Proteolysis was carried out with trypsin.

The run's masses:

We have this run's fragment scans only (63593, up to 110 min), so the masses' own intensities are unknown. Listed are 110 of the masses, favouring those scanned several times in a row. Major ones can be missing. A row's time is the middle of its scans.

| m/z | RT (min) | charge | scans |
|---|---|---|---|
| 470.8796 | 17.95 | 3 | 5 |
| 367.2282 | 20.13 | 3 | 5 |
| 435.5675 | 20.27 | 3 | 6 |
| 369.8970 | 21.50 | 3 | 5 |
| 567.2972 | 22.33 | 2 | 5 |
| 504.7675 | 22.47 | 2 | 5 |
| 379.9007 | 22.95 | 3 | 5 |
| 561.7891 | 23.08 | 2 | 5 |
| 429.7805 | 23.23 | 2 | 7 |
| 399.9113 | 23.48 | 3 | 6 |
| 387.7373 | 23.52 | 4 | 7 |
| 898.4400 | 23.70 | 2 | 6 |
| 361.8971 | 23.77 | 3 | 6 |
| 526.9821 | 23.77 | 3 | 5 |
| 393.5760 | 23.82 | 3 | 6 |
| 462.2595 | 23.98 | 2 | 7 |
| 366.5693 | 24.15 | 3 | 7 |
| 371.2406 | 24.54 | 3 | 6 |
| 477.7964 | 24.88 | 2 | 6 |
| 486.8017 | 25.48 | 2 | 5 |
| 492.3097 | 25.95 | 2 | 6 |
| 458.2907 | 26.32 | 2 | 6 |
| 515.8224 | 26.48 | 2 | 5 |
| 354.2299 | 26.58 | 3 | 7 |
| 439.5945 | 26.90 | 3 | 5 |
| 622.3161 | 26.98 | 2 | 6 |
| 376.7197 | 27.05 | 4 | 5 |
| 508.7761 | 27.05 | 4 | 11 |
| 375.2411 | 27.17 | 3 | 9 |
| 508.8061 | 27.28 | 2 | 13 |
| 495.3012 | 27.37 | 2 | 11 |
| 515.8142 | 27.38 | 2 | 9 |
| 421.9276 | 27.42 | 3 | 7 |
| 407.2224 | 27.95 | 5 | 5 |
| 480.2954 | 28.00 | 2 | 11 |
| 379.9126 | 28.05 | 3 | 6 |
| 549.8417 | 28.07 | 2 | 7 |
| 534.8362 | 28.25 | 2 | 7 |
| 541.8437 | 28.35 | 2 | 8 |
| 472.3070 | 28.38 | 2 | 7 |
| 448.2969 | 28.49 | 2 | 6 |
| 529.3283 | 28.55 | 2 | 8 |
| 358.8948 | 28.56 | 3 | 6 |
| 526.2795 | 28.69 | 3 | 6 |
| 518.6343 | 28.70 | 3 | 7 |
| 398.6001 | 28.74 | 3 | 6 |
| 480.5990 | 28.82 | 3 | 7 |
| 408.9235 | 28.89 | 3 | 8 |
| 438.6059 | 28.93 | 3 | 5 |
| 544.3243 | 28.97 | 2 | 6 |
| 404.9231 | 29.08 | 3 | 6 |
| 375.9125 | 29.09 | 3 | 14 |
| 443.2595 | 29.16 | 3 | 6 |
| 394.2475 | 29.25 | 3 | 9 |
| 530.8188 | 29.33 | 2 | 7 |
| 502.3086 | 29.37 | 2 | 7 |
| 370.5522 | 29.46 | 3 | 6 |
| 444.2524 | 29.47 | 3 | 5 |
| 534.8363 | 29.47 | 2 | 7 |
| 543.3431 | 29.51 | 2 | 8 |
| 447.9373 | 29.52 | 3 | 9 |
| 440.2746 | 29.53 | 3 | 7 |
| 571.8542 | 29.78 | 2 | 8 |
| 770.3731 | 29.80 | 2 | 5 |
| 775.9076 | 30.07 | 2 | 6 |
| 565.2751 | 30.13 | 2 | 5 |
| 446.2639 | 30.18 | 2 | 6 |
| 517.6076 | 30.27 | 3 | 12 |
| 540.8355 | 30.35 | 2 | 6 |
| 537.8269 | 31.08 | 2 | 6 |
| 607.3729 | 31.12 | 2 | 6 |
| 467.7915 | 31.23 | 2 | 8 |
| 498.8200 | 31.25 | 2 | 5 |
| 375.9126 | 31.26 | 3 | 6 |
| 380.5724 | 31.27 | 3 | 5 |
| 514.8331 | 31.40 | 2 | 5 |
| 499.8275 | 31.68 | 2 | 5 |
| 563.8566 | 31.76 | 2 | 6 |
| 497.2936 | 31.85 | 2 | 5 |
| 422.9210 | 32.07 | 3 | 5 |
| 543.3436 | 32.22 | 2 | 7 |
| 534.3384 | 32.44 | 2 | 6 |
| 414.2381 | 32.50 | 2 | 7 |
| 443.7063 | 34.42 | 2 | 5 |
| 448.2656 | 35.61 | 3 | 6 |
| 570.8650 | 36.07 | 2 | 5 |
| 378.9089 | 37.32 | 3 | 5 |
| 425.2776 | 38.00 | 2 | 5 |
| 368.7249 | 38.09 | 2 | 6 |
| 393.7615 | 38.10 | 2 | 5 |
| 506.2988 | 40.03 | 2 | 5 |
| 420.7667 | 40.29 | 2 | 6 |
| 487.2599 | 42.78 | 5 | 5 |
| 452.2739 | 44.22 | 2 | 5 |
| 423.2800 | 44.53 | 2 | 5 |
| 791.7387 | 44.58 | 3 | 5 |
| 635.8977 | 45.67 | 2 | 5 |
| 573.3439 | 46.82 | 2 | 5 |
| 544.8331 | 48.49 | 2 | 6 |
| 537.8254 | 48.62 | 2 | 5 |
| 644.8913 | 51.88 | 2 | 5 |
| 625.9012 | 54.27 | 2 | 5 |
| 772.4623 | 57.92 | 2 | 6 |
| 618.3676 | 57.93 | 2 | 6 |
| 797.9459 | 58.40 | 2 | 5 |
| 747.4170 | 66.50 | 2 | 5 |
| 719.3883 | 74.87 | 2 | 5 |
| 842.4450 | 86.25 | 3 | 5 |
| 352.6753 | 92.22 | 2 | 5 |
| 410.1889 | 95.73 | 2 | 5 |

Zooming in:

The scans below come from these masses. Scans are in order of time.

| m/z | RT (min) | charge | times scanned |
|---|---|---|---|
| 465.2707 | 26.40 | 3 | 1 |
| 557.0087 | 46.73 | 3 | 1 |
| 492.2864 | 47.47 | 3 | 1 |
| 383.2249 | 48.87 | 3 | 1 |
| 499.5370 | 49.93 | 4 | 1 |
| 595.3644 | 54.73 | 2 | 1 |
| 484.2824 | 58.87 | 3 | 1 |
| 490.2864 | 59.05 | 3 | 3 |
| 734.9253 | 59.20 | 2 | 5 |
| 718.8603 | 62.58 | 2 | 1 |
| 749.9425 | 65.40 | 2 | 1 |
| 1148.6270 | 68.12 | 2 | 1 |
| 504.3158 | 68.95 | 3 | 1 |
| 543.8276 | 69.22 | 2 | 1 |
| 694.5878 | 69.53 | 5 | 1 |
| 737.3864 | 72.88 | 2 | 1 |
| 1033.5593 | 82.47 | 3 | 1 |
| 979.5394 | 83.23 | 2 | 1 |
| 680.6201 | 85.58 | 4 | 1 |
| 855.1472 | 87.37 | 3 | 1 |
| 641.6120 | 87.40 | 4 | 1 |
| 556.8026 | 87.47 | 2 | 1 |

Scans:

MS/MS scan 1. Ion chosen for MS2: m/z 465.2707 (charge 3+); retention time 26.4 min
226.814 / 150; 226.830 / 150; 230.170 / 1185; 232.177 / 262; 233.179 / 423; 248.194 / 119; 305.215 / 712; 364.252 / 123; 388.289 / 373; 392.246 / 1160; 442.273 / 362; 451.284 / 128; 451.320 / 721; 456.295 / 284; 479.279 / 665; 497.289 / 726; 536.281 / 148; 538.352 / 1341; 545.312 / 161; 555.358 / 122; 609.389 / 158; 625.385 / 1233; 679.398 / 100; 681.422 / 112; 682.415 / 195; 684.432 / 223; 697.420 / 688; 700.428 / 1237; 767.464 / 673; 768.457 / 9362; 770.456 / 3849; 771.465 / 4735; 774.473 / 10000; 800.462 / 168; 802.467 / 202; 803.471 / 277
What each peak is: b1+ = 442.273, b2+ = 555.358, intact tag = 305.215
Likeliest peptide: [TMTpro]-HLIQQGHTR
Est. probability: 85%
Competing matches: other, probability 15%

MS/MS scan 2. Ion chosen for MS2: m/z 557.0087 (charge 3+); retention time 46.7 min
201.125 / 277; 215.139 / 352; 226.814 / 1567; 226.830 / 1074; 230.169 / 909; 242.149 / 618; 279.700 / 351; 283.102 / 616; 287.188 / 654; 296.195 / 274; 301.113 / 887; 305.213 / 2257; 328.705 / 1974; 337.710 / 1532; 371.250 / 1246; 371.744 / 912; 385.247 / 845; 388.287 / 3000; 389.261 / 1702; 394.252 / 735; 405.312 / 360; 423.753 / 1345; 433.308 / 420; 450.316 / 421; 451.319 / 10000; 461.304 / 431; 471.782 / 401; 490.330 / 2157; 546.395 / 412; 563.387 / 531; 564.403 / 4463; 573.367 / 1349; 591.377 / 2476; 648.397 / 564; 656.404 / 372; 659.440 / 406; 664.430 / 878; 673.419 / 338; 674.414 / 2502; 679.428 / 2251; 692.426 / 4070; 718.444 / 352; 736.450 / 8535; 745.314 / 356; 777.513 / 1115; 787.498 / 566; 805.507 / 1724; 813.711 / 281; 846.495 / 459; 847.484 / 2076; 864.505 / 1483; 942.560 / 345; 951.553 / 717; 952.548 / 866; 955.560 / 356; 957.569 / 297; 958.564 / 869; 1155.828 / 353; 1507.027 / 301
What each peak is: y1+ = 451.319, y2+ = 564.403, y3+ = 679.428, y4+ = 736.450, y5+ = 864.505, b2+ = 490.330, b3+ = 591.377, b3++ = 296.195, b4+ = 692.426, b5+ = 805.507, y1-H2O+ = 433.308, y2-H2O+ = 546.395, y4-H2O+ = 718.444, y5-H2O+ = 846.495, y5-NH3+ = 847.484, y5-H2O++ = 423.753, b3-H2O+ = 573.367, b3-H2O++ = 287.188, b4-H2O+ = 674.414, b4-H2O++ = 337.710, b5-H2O+ = 787.498, b5-H2O++ = 394.252, a1+ = 405.312, a3+ = 563.387, a4+ = 664.430, a5+ = 777.513, TL internal = 215.139, LQ internal = 242.149, QGD internal = 301.113, intact tag = 305.213
Likeliest peptide: K[TMTpro]GTTLQGDLK[TMTpro]
Est. probability: 90%
Competing matches: [TMTpro]-KGTTLQGDLK[TMTpro], probability 10%
These differ only in where the modification sits.

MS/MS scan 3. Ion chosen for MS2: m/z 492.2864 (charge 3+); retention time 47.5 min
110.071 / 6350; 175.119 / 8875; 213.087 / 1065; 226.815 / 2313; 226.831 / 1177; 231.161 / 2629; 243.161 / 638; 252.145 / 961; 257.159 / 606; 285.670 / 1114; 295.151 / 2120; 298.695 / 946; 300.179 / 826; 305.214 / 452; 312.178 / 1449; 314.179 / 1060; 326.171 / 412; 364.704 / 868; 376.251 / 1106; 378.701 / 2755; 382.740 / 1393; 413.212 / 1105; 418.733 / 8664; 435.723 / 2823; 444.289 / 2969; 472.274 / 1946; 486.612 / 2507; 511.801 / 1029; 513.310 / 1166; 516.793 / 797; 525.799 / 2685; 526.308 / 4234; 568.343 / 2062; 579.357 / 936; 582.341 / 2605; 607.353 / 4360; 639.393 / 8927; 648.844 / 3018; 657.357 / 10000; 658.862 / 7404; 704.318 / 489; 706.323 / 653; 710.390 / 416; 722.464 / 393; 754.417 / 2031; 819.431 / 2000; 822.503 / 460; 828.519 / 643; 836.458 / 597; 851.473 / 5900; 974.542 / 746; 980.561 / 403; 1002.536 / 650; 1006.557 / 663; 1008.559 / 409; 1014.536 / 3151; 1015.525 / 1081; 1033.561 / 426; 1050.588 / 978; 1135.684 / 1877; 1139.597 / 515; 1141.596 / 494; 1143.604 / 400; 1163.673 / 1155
What each peak is: y1+ = 175.119, y2+ = 312.178, y4+ = 526.308, y5+ = 639.393, y6+ = 754.417, y6+++ = 252.145, y7+ = 851.473, y8+ = 1014.536, b1++ = 231.161, b4+ = 836.458, b4++ = 418.733, b6+ = 1050.588, b6++ = 525.799, b7+ = 1163.673, b7++ = 582.341, y2-NH3+ = 295.151, b2-NH3+ = 607.353, b4-NH3+ = 819.431, b6-NH3+ = 1033.561, b6-H2O++ = 516.793, a7+ = 1135.684, precursor-NH3+++ = 486.612, PD internal = 213.087, PDL internal = 326.171, immonium H = 110.071, intact tag = 305.214
Likeliest peptide: [TMTpro]-RYPDLTLHR
Est. probability: 99%
Competing matches: none in contention

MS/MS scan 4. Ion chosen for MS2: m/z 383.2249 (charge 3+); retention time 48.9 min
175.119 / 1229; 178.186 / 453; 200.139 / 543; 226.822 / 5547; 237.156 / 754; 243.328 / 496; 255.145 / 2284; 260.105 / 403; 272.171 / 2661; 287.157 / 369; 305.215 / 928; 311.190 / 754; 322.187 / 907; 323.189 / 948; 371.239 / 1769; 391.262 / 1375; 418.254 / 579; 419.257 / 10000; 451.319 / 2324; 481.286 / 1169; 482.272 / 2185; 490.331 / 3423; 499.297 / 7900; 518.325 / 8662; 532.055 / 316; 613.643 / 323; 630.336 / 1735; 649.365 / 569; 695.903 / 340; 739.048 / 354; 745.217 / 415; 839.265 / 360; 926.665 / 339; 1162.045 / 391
What each peak is: y1+ = 175.119, y2+ = 272.171, y3+ = 371.239, y4+ = 499.297, y5+ = 630.336, b1+ = 419.257, b2+ = 518.325, b3+ = 649.365, y2-NH3+ = 255.145, y4-H2O+ = 481.286, y4-NH3+ = 482.272, a1+ = 391.262, a2+ = 490.331, MQ internal = 260.105, intact tag = 305.215
Likeliest peptide: [TMTpro]-NVMQVPR
Est. probability: 99%
Competing matches: none in contention

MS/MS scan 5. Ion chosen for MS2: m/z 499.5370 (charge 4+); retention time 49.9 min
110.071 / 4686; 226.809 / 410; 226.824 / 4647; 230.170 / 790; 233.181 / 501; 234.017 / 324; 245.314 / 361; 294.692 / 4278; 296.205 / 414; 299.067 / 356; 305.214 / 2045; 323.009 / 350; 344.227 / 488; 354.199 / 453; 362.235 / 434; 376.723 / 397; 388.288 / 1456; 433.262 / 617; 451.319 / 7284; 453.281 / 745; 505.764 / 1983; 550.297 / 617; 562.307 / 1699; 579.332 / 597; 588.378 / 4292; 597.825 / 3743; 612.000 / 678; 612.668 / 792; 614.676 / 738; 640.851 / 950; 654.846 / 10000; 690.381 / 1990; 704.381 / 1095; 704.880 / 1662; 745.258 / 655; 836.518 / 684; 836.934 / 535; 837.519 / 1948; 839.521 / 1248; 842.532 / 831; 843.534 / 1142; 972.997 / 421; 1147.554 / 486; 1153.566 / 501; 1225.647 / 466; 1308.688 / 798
What each peak is: y1+ = 451.319, y2+ = 588.378, y2++ = 294.692, y3++ = 344.227, b1+ = 362.235, b4++ = 376.723, b6++ = 505.764, b7++ = 562.307, b8++ = 597.825, b9+ = 1308.688, b9++ = 654.846, b10++ = 704.381, immonium H = 110.071, intact tag = 305.214, b10++ M+1 = 704.880
Likeliest peptide: [TMTpro]-GFSREEIANVHK[TMTpro]
Est. probability: 99%
Competing matches: none in contention

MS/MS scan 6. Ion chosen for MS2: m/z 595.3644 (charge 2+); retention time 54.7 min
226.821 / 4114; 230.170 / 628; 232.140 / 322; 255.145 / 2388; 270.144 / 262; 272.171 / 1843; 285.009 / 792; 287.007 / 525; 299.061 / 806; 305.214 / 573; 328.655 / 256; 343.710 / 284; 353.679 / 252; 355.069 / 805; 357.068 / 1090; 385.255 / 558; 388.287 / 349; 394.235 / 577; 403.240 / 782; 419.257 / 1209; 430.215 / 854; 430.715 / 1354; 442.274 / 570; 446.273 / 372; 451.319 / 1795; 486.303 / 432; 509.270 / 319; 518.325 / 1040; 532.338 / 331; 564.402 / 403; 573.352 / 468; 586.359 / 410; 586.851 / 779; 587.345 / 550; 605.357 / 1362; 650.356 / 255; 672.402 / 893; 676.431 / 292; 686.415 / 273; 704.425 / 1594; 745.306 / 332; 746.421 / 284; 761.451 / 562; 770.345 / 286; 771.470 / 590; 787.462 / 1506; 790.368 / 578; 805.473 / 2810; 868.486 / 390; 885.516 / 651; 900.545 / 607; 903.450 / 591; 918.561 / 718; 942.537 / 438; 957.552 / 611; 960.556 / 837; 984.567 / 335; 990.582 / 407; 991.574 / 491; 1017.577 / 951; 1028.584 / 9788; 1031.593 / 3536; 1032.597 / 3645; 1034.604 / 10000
What each peak is: y2+ = 272.171, y3+ = 385.255, y4+ = 486.303, y6+ = 672.402, y7+ = 771.470, b1+ = 419.257, b2+ = 518.325, b3+ = 605.357, b4+ = 704.425, b5+ = 805.473, b6+ = 918.561, y2-NH3+ = 255.145, b3-H2O+ = 587.345, b4-H2O+ = 686.415, b5-H2O+ = 787.462, b6-H2O+ = 900.545, a4+ = 676.431, precursor-H2O++ = 586.359, precursor-NH3++ = 586.851, intact tag = 305.214
Likeliest peptide: [TMTpro]-NVSVTIPR
Est. probability: 99%
Competing matches: none in contention
Likely interfering peptide: [TMTpro]-M[Oxidation]GM[Oxidation]NIINDDITGR (3+), giving y2+ = 232.140, y4+ = 446.273, b2+ = 509.270, b4+ = 770.345, y7+ = 790.368, y8+ = 903.450

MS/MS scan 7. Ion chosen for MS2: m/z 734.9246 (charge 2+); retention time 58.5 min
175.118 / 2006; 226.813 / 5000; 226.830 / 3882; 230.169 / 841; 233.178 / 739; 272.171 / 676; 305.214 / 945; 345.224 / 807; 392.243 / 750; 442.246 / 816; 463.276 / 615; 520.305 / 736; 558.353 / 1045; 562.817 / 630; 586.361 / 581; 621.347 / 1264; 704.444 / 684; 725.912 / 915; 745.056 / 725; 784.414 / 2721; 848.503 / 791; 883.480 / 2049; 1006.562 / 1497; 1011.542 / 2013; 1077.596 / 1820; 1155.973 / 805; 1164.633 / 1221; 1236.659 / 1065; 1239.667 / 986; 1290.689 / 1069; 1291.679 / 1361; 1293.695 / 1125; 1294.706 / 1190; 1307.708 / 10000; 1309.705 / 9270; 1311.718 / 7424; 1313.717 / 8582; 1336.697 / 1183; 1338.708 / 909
What each peak is: y1+ = 175.118, y3+ = 345.224, y5+ = 586.361, y7+ = 848.503, y9+ = 1006.562, y10+ = 1077.596, b1+ = 392.243, b2+ = 463.276, b3+ = 520.305, b4+ = 621.347, b5+ = 784.414, b6+ = 883.480, b7+ = 1011.542, precursor-H2O++ = 725.912, intact tag = 305.214
Likeliest peptide: [TMTpro]-SAGTYVQIVAR
Est. probability: 99%
Competing matches: none in contention

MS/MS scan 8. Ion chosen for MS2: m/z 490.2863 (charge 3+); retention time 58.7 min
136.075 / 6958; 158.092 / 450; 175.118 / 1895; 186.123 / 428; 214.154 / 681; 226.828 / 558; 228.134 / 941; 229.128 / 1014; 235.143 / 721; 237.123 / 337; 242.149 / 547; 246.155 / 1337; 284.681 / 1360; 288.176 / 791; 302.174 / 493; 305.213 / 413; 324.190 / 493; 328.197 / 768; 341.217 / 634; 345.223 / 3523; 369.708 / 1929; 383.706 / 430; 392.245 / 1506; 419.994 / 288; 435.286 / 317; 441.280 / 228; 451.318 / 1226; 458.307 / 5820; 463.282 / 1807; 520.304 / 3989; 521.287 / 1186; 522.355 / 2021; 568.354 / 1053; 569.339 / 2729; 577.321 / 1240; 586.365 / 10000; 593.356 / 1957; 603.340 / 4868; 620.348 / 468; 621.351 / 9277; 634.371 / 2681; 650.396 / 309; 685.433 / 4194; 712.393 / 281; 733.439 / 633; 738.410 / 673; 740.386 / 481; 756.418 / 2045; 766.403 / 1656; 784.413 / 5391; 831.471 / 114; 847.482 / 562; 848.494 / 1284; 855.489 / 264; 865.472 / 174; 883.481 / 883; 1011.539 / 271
Same neutral mass as scan 7, in a different charge state and at about the same time. Shared peaks include scan 7's b4+, b5+, b6+, b7+, y1+, y3+, y5+ and y7+.
What each peak is: y1+ = 175.118, y2+ = 246.155, y3+ = 345.223, y4+ = 458.307, y5+ = 586.365, y6+ = 685.433, y7+ = 848.494, b1+ = 392.245, b2+ = 463.282, b3+ = 520.304, b4+ = 621.351, b5+ = 784.413, b6+ = 883.481, b7+ = 1011.539, y1-NH3+ = 158.092, y2-NH3+ = 229.128, y3-NH3+ = 328.197, y4-NH3+ = 441.280, y5-NH3+ = 569.339, y7-NH3+ = 831.471, b4-H2O+ = 603.340, b5-H2O+ = 766.403, b6-H2O+ = 865.472, a2+ = 435.286, a4+ = 593.356, a5+ = 756.418, a6+ = 855.489, QI-CO internal = 214.154, VQ internal = 228.134, QI internal = 242.149, VQI internal = 341.217, immonium Y = 136.075, intact tag = 305.213
Likeliest peptide: [TMTpro]-SAGTYVQIVAR
Est. probability: 99%
Competing matches: none in contention

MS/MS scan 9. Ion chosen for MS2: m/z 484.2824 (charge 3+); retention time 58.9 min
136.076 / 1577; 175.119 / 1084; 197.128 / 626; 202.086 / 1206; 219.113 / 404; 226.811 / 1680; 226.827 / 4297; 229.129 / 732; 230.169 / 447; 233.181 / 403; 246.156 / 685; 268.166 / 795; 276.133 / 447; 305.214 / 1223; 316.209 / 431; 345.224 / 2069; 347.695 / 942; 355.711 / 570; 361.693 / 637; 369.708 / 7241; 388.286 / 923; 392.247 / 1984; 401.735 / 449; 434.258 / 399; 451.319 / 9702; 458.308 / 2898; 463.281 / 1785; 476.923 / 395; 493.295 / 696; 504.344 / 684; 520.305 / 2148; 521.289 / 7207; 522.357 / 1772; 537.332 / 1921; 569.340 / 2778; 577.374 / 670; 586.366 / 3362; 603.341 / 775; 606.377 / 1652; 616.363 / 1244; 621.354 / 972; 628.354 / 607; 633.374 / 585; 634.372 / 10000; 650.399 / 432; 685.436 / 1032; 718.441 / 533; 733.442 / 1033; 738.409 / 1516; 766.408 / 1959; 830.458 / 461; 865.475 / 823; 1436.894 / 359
Against scan 7, this peptide measures about 18.01 Da lighter. Shared peaks include that scan's b1+, b2+, b3+, y1+, y3+ and y5+. Moved by the same mass: scan 7's b4+ to 603.341, b5+ to 766.408, b6+ to 865.475.
What each peak is: y1+ = 175.119, y2+ = 246.156, y3+ = 345.224, y4+ = 458.308, y5+ = 586.366, y6+ = 685.436, b1+ = 392.247, b2+ = 463.281, b3+ = 520.305, b4+ = 603.341, b5+ = 766.408, b6+ = 865.475, y2-NH3+ = 229.129, y5-NH3+ = 569.340, a5+ = 738.409, immonium Y = 136.076, intact tag = 305.214
Likeliest peptide: [TMTpro]-SAGT[Dehydrated]YVQIVAR
Est. probability: 85%
Competing matches: other, probability 15%

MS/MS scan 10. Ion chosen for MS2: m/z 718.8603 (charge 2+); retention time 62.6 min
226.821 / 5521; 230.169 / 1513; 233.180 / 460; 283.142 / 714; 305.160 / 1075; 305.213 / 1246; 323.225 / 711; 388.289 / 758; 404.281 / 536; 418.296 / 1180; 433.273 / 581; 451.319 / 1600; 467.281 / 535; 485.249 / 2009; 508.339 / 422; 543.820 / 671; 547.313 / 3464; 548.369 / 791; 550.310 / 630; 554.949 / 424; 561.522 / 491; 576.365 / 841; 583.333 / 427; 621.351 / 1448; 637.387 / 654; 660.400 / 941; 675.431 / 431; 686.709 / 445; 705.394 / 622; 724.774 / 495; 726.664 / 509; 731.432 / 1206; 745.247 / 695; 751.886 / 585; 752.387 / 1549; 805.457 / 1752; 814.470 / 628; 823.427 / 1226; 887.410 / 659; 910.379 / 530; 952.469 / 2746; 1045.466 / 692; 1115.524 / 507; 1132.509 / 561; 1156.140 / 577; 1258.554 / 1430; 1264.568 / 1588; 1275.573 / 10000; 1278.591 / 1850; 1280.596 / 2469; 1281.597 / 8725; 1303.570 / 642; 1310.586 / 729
What each peak is: y3+ = 485.249, y7+ = 887.410, y9+ = 1045.466, b3+ = 550.310, b4+ = 621.351, b5+ = 752.387, b6+ = 823.427, b7+ = 952.469, b8+ = 1115.524, y2-NH3+ = 305.160, intact tag = 305.213
Likeliest peptide: [TMTpro]-SGTAMAEYFR
Est. probability: 99%
Competing matches: none in contention

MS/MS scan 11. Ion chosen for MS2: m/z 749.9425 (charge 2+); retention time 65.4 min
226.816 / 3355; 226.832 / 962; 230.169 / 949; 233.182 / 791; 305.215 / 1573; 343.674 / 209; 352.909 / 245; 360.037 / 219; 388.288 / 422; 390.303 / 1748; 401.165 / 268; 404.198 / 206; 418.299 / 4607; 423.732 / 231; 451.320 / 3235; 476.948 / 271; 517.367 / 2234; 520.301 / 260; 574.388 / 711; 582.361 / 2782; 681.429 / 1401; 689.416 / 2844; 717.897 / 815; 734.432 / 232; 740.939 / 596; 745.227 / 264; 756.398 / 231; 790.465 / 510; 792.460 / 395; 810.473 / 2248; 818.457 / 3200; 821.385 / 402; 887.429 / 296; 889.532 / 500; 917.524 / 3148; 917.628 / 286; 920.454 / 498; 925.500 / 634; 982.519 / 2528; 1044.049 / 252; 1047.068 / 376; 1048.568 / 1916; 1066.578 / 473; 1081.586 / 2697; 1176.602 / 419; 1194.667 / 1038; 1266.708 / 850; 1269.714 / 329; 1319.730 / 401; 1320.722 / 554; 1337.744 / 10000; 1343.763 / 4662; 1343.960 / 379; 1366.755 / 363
What each peak is: y1+ = 451.320, y2+ = 582.361, y3+ = 681.429, y4+ = 810.473, y5+ = 925.500, y6+ = 982.519, y7+ = 1081.586, b1+ = 418.299, b2+ = 517.367, b3+ = 574.388, b4+ = 689.416, b5+ = 818.457, b6+ = 917.524, b7+ = 1048.568, y4-H2O+ = 792.460, a1+ = 390.303, a5+ = 790.465, a6+ = 889.532, precursor-H2O++ = 740.939, VGDE internal = 401.165, intact tag = 305.215
Likeliest peptide: [TMTpro]-LVGDEVMK[TMTpro]
Est. probability: 99%
Competing matches: none in contention

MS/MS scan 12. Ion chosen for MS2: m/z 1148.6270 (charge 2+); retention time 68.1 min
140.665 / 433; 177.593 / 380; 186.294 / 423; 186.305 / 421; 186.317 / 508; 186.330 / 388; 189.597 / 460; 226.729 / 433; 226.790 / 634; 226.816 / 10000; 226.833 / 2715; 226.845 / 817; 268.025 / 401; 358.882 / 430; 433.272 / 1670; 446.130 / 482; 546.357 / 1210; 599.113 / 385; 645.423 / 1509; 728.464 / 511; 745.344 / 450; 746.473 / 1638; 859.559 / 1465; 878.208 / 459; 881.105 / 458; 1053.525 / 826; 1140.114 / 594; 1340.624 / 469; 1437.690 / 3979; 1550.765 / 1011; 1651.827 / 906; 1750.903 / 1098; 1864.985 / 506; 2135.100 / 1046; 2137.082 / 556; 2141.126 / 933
What each peak is: y9+ = 1053.525, y12+ = 1340.624, y13+ = 1437.690, y14+ = 1550.765, y15+ = 1651.827, y16+ = 1750.903, b1+ = 433.272, b2+ = 546.357, b3+ = 645.423, b4+ = 746.473, b5+ = 859.559, b4-H2O+ = 728.464, precursor-NH3++ = 1140.114
Likeliest peptide: [TMTpro]-QIVTLPTGETVTYNAQTR
Est. probability: 90%
Competing matches: none in contention

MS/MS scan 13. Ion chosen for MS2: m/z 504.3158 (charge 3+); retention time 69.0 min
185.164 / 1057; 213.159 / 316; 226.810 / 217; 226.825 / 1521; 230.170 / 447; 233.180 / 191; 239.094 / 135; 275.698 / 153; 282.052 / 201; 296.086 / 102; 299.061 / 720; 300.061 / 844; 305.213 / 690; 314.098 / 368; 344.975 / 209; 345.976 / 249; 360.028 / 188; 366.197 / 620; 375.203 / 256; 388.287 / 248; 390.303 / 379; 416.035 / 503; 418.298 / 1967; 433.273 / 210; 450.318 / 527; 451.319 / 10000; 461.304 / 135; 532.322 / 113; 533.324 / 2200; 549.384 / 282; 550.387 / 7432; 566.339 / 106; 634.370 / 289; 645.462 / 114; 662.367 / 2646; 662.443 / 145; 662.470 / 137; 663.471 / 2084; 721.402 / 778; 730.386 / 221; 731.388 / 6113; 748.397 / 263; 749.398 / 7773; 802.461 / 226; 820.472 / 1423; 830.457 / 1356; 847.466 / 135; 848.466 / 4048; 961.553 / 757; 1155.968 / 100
What each peak is: y1+ = 451.319, y2+ = 550.387, y2++ = 275.698, y3+ = 663.471, b1+ = 418.298, b2+ = 533.324, b3+ = 662.367, b4+ = 749.398, b5+ = 848.466, b6+ = 961.553, y3-H2O+ = 645.462, b4-H2O+ = 731.388, b5-H2O+ = 830.457, a1+ = 390.303, a3+ = 634.370, a4+ = 721.402, a5+ = 820.472, VL-CO internal = 185.164, VL internal = 213.159, intact tag = 305.213
Likeliest peptide: [TMTpro]-IDESVLVK[TMTpro]
Est. probability: 99%
Competing matches: none in contention

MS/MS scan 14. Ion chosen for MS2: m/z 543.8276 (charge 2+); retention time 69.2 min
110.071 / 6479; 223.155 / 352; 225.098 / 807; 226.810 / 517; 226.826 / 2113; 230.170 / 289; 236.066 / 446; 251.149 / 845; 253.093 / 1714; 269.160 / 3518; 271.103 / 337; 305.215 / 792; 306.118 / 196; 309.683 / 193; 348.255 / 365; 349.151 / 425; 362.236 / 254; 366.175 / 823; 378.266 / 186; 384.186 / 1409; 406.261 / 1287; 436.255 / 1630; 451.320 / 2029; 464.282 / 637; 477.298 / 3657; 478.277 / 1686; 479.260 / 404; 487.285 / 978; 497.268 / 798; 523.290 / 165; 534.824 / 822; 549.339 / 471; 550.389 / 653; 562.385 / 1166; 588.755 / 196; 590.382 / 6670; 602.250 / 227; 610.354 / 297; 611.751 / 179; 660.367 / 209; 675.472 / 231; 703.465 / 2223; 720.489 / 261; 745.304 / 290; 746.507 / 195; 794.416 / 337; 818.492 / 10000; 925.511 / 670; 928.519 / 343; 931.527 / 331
What each peak is: y2+ = 269.160, y3+ = 384.186, y4+ = 497.268, y5+ = 610.354, b1+ = 406.261, b2+ = 477.298, b3+ = 590.382, b4+ = 703.465, b5+ = 818.492, b6++ = 478.277, y2-H2O+ = 251.149, y3-H2O+ = 366.175, y4-H2O+ = 479.260, a1+ = 378.266, a3+ = 562.385, a4+ = 675.472, precursor-H2O++ = 534.824, DH-CO internal = 225.098, DH internal = 253.093, immonium H = 110.071, intact tag = 305.215
Likeliest peptide: [TMTpro]-TALIDHL
Est. probability: 99%
Competing matches: none in contention

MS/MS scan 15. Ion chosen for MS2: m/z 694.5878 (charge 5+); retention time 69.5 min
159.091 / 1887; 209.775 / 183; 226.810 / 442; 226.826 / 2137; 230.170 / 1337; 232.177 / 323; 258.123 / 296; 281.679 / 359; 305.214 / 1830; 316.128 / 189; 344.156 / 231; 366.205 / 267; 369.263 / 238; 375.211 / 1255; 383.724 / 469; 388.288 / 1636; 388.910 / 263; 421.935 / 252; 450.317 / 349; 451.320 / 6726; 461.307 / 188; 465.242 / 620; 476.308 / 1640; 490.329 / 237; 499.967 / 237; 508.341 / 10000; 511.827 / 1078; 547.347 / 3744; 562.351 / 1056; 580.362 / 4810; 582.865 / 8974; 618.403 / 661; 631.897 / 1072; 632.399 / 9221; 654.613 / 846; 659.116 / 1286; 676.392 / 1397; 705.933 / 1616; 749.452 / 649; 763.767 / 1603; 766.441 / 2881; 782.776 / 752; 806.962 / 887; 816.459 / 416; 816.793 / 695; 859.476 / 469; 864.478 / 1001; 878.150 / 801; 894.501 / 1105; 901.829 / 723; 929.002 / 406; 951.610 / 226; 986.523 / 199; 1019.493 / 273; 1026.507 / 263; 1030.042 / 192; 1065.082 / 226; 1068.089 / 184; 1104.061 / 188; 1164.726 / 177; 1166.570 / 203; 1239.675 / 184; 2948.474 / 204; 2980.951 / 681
What each peak is: y1+ = 451.320, y2+ = 580.362, y3+ = 766.441, y3++ = 383.724, y5+ = 894.501, y12++ = 986.523, y13++ = 1030.042, b1++ = 369.263, b3+ = 951.610, b3++ = 476.308, b4++ = 511.827, b5++ = 547.347, b6+ = 1164.726, b6++ = 582.865, b7++ = 632.399, b8++ = 705.933, b9++ = 749.452, b10++ = 806.962, b11++ = 864.478, b12++ = 929.002, b13+++ = 763.767, b14+++ = 782.776, b15+++ = 816.459, b17+++ = 878.150, b18+++ = 901.829, y2-H2O+ = 562.351, y2-H2O++ = 281.679, y3-NH3++ = 375.211, AW internal = 258.123, WE internal = 316.128, GTQG internal = 344.156, K[TMTpro]G internal = 490.329, immonium W = 159.091, intact tag = 305.214, b15+++ M+1 = 816.793
Likeliest peptide: [TMTpro]-K[TMTpro]VDAAAVFSDDEK[TMTpro]GTQGAWEK[TMTpro]
Est. probability: 99%
Competing matches: none in contention

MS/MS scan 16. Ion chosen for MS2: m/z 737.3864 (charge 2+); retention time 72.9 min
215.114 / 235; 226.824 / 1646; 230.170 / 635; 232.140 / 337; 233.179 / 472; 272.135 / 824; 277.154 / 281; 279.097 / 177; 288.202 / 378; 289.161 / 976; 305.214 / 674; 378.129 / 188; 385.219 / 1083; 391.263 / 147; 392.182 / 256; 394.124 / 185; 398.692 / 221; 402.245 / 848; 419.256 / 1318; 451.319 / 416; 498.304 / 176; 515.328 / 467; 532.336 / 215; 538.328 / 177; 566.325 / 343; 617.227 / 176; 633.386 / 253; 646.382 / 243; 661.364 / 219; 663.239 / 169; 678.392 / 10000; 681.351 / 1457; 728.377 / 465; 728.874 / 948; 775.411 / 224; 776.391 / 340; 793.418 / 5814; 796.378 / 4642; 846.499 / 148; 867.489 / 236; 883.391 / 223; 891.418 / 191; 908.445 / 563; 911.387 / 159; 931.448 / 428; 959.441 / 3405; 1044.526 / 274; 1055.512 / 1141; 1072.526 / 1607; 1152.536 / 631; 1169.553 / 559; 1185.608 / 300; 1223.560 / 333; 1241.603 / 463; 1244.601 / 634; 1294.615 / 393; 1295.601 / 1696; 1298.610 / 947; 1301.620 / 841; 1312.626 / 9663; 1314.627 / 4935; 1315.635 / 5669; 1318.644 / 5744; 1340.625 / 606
What each peak is: y2+ = 232.140, y3+ = 289.161, y4+ = 402.245, y5+ = 515.328, y6+ = 678.392, y7+ = 793.418, y8+ = 908.445, y9+ = 1055.512, b1+ = 419.256, b2+ = 566.325, b3+ = 681.351, b4+ = 796.378, b5+ = 959.441, b6+ = 1072.526, b7+ = 1185.608, y2-NH3+ = 215.114, y3-NH3+ = 272.135, y4-NH3+ = 385.219, y5-NH3+ = 498.304, y6-NH3+ = 661.364, y7-H2O+ = 775.411, y7-NH3+ = 776.391, y8-NH3+ = 891.418, a1+ = 391.263, a2+ = 538.328, a5+ = 931.448, a6+ = 1044.526, precursor-H2O++ = 728.377, precursor-NH3++ = 728.874, YI internal = 277.154, DY internal = 279.097, FDD internal = 378.129, DYI internal = 392.182, DDY internal = 394.124, intact tag = 305.214
Likeliest peptide: [TMTpro]-NFDDYILGGR
Est. probability: 99%
Competing matches: none in contention

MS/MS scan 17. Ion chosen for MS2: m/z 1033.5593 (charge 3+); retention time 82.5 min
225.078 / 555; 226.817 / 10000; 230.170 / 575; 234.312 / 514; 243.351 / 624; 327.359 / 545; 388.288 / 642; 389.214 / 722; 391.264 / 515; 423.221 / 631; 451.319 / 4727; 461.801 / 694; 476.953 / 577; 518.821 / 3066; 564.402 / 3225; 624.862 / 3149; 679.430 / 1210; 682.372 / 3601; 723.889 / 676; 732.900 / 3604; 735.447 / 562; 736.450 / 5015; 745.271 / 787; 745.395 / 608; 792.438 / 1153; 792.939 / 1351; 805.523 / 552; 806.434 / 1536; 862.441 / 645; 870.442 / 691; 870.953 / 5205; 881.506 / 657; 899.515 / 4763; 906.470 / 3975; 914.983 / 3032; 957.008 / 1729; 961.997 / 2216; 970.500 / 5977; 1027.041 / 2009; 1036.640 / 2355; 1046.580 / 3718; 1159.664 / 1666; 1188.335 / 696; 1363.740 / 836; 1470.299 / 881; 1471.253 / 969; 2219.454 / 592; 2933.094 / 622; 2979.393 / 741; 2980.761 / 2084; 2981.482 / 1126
What each peak is: y1+ = 451.319, y2+ = 564.402, y3+ = 679.430, y4+ = 736.450, y5+ = 899.515, y6+ = 1046.580, y7+ = 1159.664, b3++ = 461.801, b4+ = 1036.640, b4++ = 518.821, b6++ = 624.862, b7+ = 1363.740, b7++ = 682.372, b8++ = 732.900, b9++ = 806.434, b10++ = 870.953, b11++ = 906.470, b12++ = 970.500, b13++ = 1027.041, y5-H2O+ = 881.506, b8-H2O++ = 723.889, b10-NH3++ = 862.441, a1+ = 391.264, QLF internal = 389.214
Likeliest peptide: [TMTpro]-NK[TMTpro]ANPDDTFEAQLFYGDLK[TMTpro]
Est. probability: 99%
Competing matches: none in contention

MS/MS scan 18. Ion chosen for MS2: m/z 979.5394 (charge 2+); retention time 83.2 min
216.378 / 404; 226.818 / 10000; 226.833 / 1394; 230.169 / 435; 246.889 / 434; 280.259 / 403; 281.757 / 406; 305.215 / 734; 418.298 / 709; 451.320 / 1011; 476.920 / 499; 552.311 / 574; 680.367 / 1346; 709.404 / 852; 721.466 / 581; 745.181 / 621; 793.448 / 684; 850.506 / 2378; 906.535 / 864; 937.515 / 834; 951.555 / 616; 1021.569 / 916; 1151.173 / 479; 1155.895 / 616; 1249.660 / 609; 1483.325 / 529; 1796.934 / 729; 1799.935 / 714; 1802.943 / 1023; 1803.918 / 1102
What each peak is: y1+ = 451.320, y3+ = 709.404, y5+ = 937.515, b4+ = 680.367, b5+ = 793.448, b6+ = 906.535, b7+ = 1021.569, intact tag = 305.215
Likeliest peptide: [TMTpro]-GFGNILDIDEEK[TMTpro]
Est. probability: 99%
Competing matches: none in contention

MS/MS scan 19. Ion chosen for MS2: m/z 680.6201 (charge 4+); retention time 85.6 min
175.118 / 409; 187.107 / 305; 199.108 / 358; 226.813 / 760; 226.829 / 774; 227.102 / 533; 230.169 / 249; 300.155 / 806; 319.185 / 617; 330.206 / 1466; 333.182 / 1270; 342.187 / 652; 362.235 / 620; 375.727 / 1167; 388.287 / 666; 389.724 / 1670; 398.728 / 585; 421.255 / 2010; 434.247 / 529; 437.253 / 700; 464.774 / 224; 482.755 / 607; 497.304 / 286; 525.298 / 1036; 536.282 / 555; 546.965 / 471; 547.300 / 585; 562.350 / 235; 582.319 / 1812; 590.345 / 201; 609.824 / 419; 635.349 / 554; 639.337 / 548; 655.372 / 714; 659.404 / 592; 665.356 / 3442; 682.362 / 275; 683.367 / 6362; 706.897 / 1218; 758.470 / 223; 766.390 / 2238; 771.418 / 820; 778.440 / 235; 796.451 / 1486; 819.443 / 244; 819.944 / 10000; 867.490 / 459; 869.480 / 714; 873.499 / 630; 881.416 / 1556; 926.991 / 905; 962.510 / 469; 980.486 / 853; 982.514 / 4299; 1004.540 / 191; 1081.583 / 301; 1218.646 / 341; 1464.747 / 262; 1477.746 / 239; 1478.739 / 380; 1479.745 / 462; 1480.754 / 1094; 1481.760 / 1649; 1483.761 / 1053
What each peak is: y1+ = 175.118, y3+ = 421.255, y4+ = 536.282, y5+ = 635.349, y6+ = 766.390, y7+ = 881.416, y8+ = 980.486, y9++ = 706.897, y10++ = 771.418, y11++ = 819.944, y11+++ = 546.965, y12++ = 869.480, y13++ = 926.991, y14++ = 962.510, b1+ = 362.235, b2+ = 525.298, b3+ = 582.319, b4+ = 683.367, b5+ = 796.451, b6+ = 867.490, b7+ = 982.514, b8+ = 1081.583, b4-H2O+ = 665.356, b5-H2O+ = 778.440, a2+ = 497.304, a4+ = 655.372, PE-CO internal = 199.108, PE internal = 227.102, LAD internal = 300.155, EK[TMTpro] internal = 562.350, PEK[TMTpro] internal = 659.404, VPEK[TMTpro] internal = 758.470, PEK[TMTpro]VD internal = 873.499, PEK[TMTpro]VDM internal = 1004.540, y11+++ M+1 = 547.300
Likeliest peptide: [TMTpro]-GYGTLADVPEK[TMTpro]VDMVDVFR
Est. probability: 99%
Competing matches: none in contention

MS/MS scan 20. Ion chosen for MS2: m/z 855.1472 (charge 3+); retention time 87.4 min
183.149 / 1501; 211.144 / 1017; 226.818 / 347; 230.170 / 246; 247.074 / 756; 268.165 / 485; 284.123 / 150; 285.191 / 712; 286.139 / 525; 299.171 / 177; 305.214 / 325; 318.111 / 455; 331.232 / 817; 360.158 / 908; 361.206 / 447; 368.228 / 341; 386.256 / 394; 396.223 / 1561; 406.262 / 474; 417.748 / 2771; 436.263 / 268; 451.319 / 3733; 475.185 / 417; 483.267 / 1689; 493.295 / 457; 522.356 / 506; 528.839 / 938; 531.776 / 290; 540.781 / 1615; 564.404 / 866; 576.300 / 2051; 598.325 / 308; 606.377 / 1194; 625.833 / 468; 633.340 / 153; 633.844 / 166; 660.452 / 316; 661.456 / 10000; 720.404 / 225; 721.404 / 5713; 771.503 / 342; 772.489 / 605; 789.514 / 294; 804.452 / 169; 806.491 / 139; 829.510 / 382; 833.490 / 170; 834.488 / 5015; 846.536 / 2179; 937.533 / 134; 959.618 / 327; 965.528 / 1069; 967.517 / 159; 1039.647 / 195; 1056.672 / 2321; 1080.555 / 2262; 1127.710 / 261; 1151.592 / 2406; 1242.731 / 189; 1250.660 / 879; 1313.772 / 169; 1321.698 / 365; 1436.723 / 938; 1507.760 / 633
What each peak is: y1+ = 451.319, y2+ = 564.404, y3+ = 661.456, y3++ = 331.232, y4+ = 789.514, y5+ = 846.536, y6+ = 959.618, y7+ = 1056.672, y7++ = 528.839, y8+ = 1127.710, y9+ = 1242.731, y10+ = 1313.772, b1+ = 406.262, b2+ = 493.295, b3+ = 606.377, b4+ = 721.404, b5+ = 834.488, b6+ = 965.528, b7+ = 1080.555, b8+ = 1151.592, b9+ = 1250.660, b10+ = 1321.698, b11+ = 1436.723, b12+ = 1507.760, y4-H2O+ = 771.503, y4-NH3+ = 772.489, y5-NH3+ = 829.510, y7-NH3+ = 1039.647, a5+ = 806.491, a6+ = 937.533, PI-CO internal = 183.149, PI internal = 211.144, MD internal = 247.074, PIG internal = 268.165, DAP internal = 284.123, DAV internal = 286.139, IGQ internal = 299.171, MDA internal = 318.111, DLM internal = 360.158, PIGQ internal = 396.223, DLMD internal = 475.185, intact tag = 305.214
Likeliest peptide: [TMTpro]-TSLDLMDAVADAPIGQPIK[TMTpro]
Est. probability: 99%
Competing matches: none in contention

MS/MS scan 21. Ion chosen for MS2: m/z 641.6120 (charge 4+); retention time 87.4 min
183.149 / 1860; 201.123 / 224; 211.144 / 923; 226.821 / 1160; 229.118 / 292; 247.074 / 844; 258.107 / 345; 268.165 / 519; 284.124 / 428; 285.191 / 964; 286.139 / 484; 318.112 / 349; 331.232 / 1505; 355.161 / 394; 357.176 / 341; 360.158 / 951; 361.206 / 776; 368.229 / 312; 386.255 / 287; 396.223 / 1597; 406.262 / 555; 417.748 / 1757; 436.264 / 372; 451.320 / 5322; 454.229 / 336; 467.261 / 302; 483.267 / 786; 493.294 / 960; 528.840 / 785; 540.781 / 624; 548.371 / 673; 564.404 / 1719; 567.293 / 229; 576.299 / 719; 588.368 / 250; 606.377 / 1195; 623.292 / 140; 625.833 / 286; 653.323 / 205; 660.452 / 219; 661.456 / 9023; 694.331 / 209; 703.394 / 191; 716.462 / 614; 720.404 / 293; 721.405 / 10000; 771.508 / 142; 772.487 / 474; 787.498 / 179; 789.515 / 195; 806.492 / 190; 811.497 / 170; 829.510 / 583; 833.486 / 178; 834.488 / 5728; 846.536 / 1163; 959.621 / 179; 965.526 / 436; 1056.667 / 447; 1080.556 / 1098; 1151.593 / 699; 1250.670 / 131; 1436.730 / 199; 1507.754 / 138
Same neutral mass as scan 20, at another charge and at about the same time. The peaks in common include that scan's y2+, y3+, y3++, y4+, y5+, y6+, y7+ and y7++.
What each peak is: y1+ = 451.320, y2+ = 564.404, y3+ = 661.456, y3++ = 331.232, y4+ = 789.515, y5+ = 846.536, y6+ = 959.621, y7+ = 1056.667, y7++ = 528.840, b1+ = 406.262, b2+ = 493.294, b3+ = 606.377, b4+ = 721.405, b5+ = 834.488, b6+ = 965.526, b7+ = 1080.556, b8+ = 1151.593, b9+ = 1250.670, b11+ = 1436.730, b12+ = 1507.754, y4-H2O+ = 771.508, y4-NH3+ = 772.487, y5-NH3+ = 829.510, b3-H2O+ = 588.368, b4-H2O+ = 703.394, a5+ = 806.492, PI-CO internal = 183.149, SL internal = 201.123, PI internal = 211.144, LD internal = 229.118, MD internal = 247.074, ADA internal = 258.107, PIG internal = 268.165, DAP internal = 284.124, DAV internal = 286.139, MDA internal = 318.112, ADAP internal = 355.161, DAVA internal = 357.176, DLM internal = 360.158, PIGQ internal = 396.223
Likeliest peptide: [TMTpro]-TSLDLMDAVADAPIGQPIK[TMTpro]
Est. probability: 99%
Competing matches: none in contention

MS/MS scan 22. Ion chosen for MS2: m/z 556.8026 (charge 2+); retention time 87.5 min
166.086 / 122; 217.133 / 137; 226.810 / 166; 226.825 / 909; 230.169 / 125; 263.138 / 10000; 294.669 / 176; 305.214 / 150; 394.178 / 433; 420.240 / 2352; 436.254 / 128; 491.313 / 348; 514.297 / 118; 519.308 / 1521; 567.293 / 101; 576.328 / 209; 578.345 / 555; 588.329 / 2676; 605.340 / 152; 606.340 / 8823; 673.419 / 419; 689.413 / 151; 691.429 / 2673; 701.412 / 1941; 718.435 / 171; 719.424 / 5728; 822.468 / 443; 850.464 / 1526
What each peak is: y1+ = 166.086, y2+ = 263.138, y3+ = 394.178, b1+ = 420.240, b2+ = 519.308, b3+ = 606.340, b4+ = 719.424, b5+ = 850.464, b3-H2O+ = 588.329, b4-H2O+ = 701.412, a2+ = 491.313, a3+ = 578.345, a4+ = 691.429, a5+ = 822.468, intact tag = 305.214
Likeliest peptide: [TMTpro]-DVSIMPF
Est. probability: 99%
Competing matches: none in contention

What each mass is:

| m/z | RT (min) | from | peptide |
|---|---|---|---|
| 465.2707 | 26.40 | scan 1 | [TMTpro]-HLIQQGHTR |
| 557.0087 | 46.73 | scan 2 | K[TMTpro]GTTLQGDLK[TMTpro] (site uncertain) |
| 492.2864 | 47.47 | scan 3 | [TMTpro]-RYPDLTLHR |
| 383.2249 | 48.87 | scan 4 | [TMTpro]-NVMQVPR |
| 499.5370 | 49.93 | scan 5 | [TMTpro]-GFSREEIANVHK[TMTpro] |
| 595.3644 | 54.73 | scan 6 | [TMTpro]-NVSVTIPR |
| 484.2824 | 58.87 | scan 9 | [TMTpro]-SAGT[Dehydrated]YVQIVAR |
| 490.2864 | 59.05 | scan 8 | [TMTpro]-SAGTYVQIVAR |
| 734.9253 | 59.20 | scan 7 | [TMTpro]-SAGTYVQIVAR |
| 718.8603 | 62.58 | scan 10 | [TMTpro]-SGTAMAEYFR |
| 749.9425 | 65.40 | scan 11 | [TMTpro]-LVGDEVMK[TMTpro] |
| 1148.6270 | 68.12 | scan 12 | [TMTpro]-QIVTLPTGETVTYNAQTR |
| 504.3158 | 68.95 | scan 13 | [TMTpro]-IDESVLVK[TMTpro] |
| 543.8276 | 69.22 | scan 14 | [TMTpro]-TALIDHL |
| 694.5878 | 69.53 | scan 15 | [TMTpro]-K[TMTpro]VDAAAVFSDDEK[TMTpro]GTQGAWEK[TMTpro] |
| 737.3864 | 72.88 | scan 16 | [TMTpro]-NFDDYILGGR |
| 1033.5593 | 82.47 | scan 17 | [TMTpro]-NK[TMTpro]ANPDDTFEAQLFYGDLK[TMTpro] |
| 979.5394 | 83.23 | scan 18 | [TMTpro]-GFGNILDIDEEK[TMTpro] |
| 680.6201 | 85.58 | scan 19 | [TMTpro]-GYGTLADVPEK[TMTpro]VDMVDVFR |
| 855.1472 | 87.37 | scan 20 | [TMTpro]-TSLDLMDAVADAPIGQPIK[TMTpro] |
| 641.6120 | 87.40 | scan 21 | [TMTpro]-TSLDLMDAVADAPIGQPIK[TMTpro] |
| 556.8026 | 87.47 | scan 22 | [TMTpro]-DVSIMPF |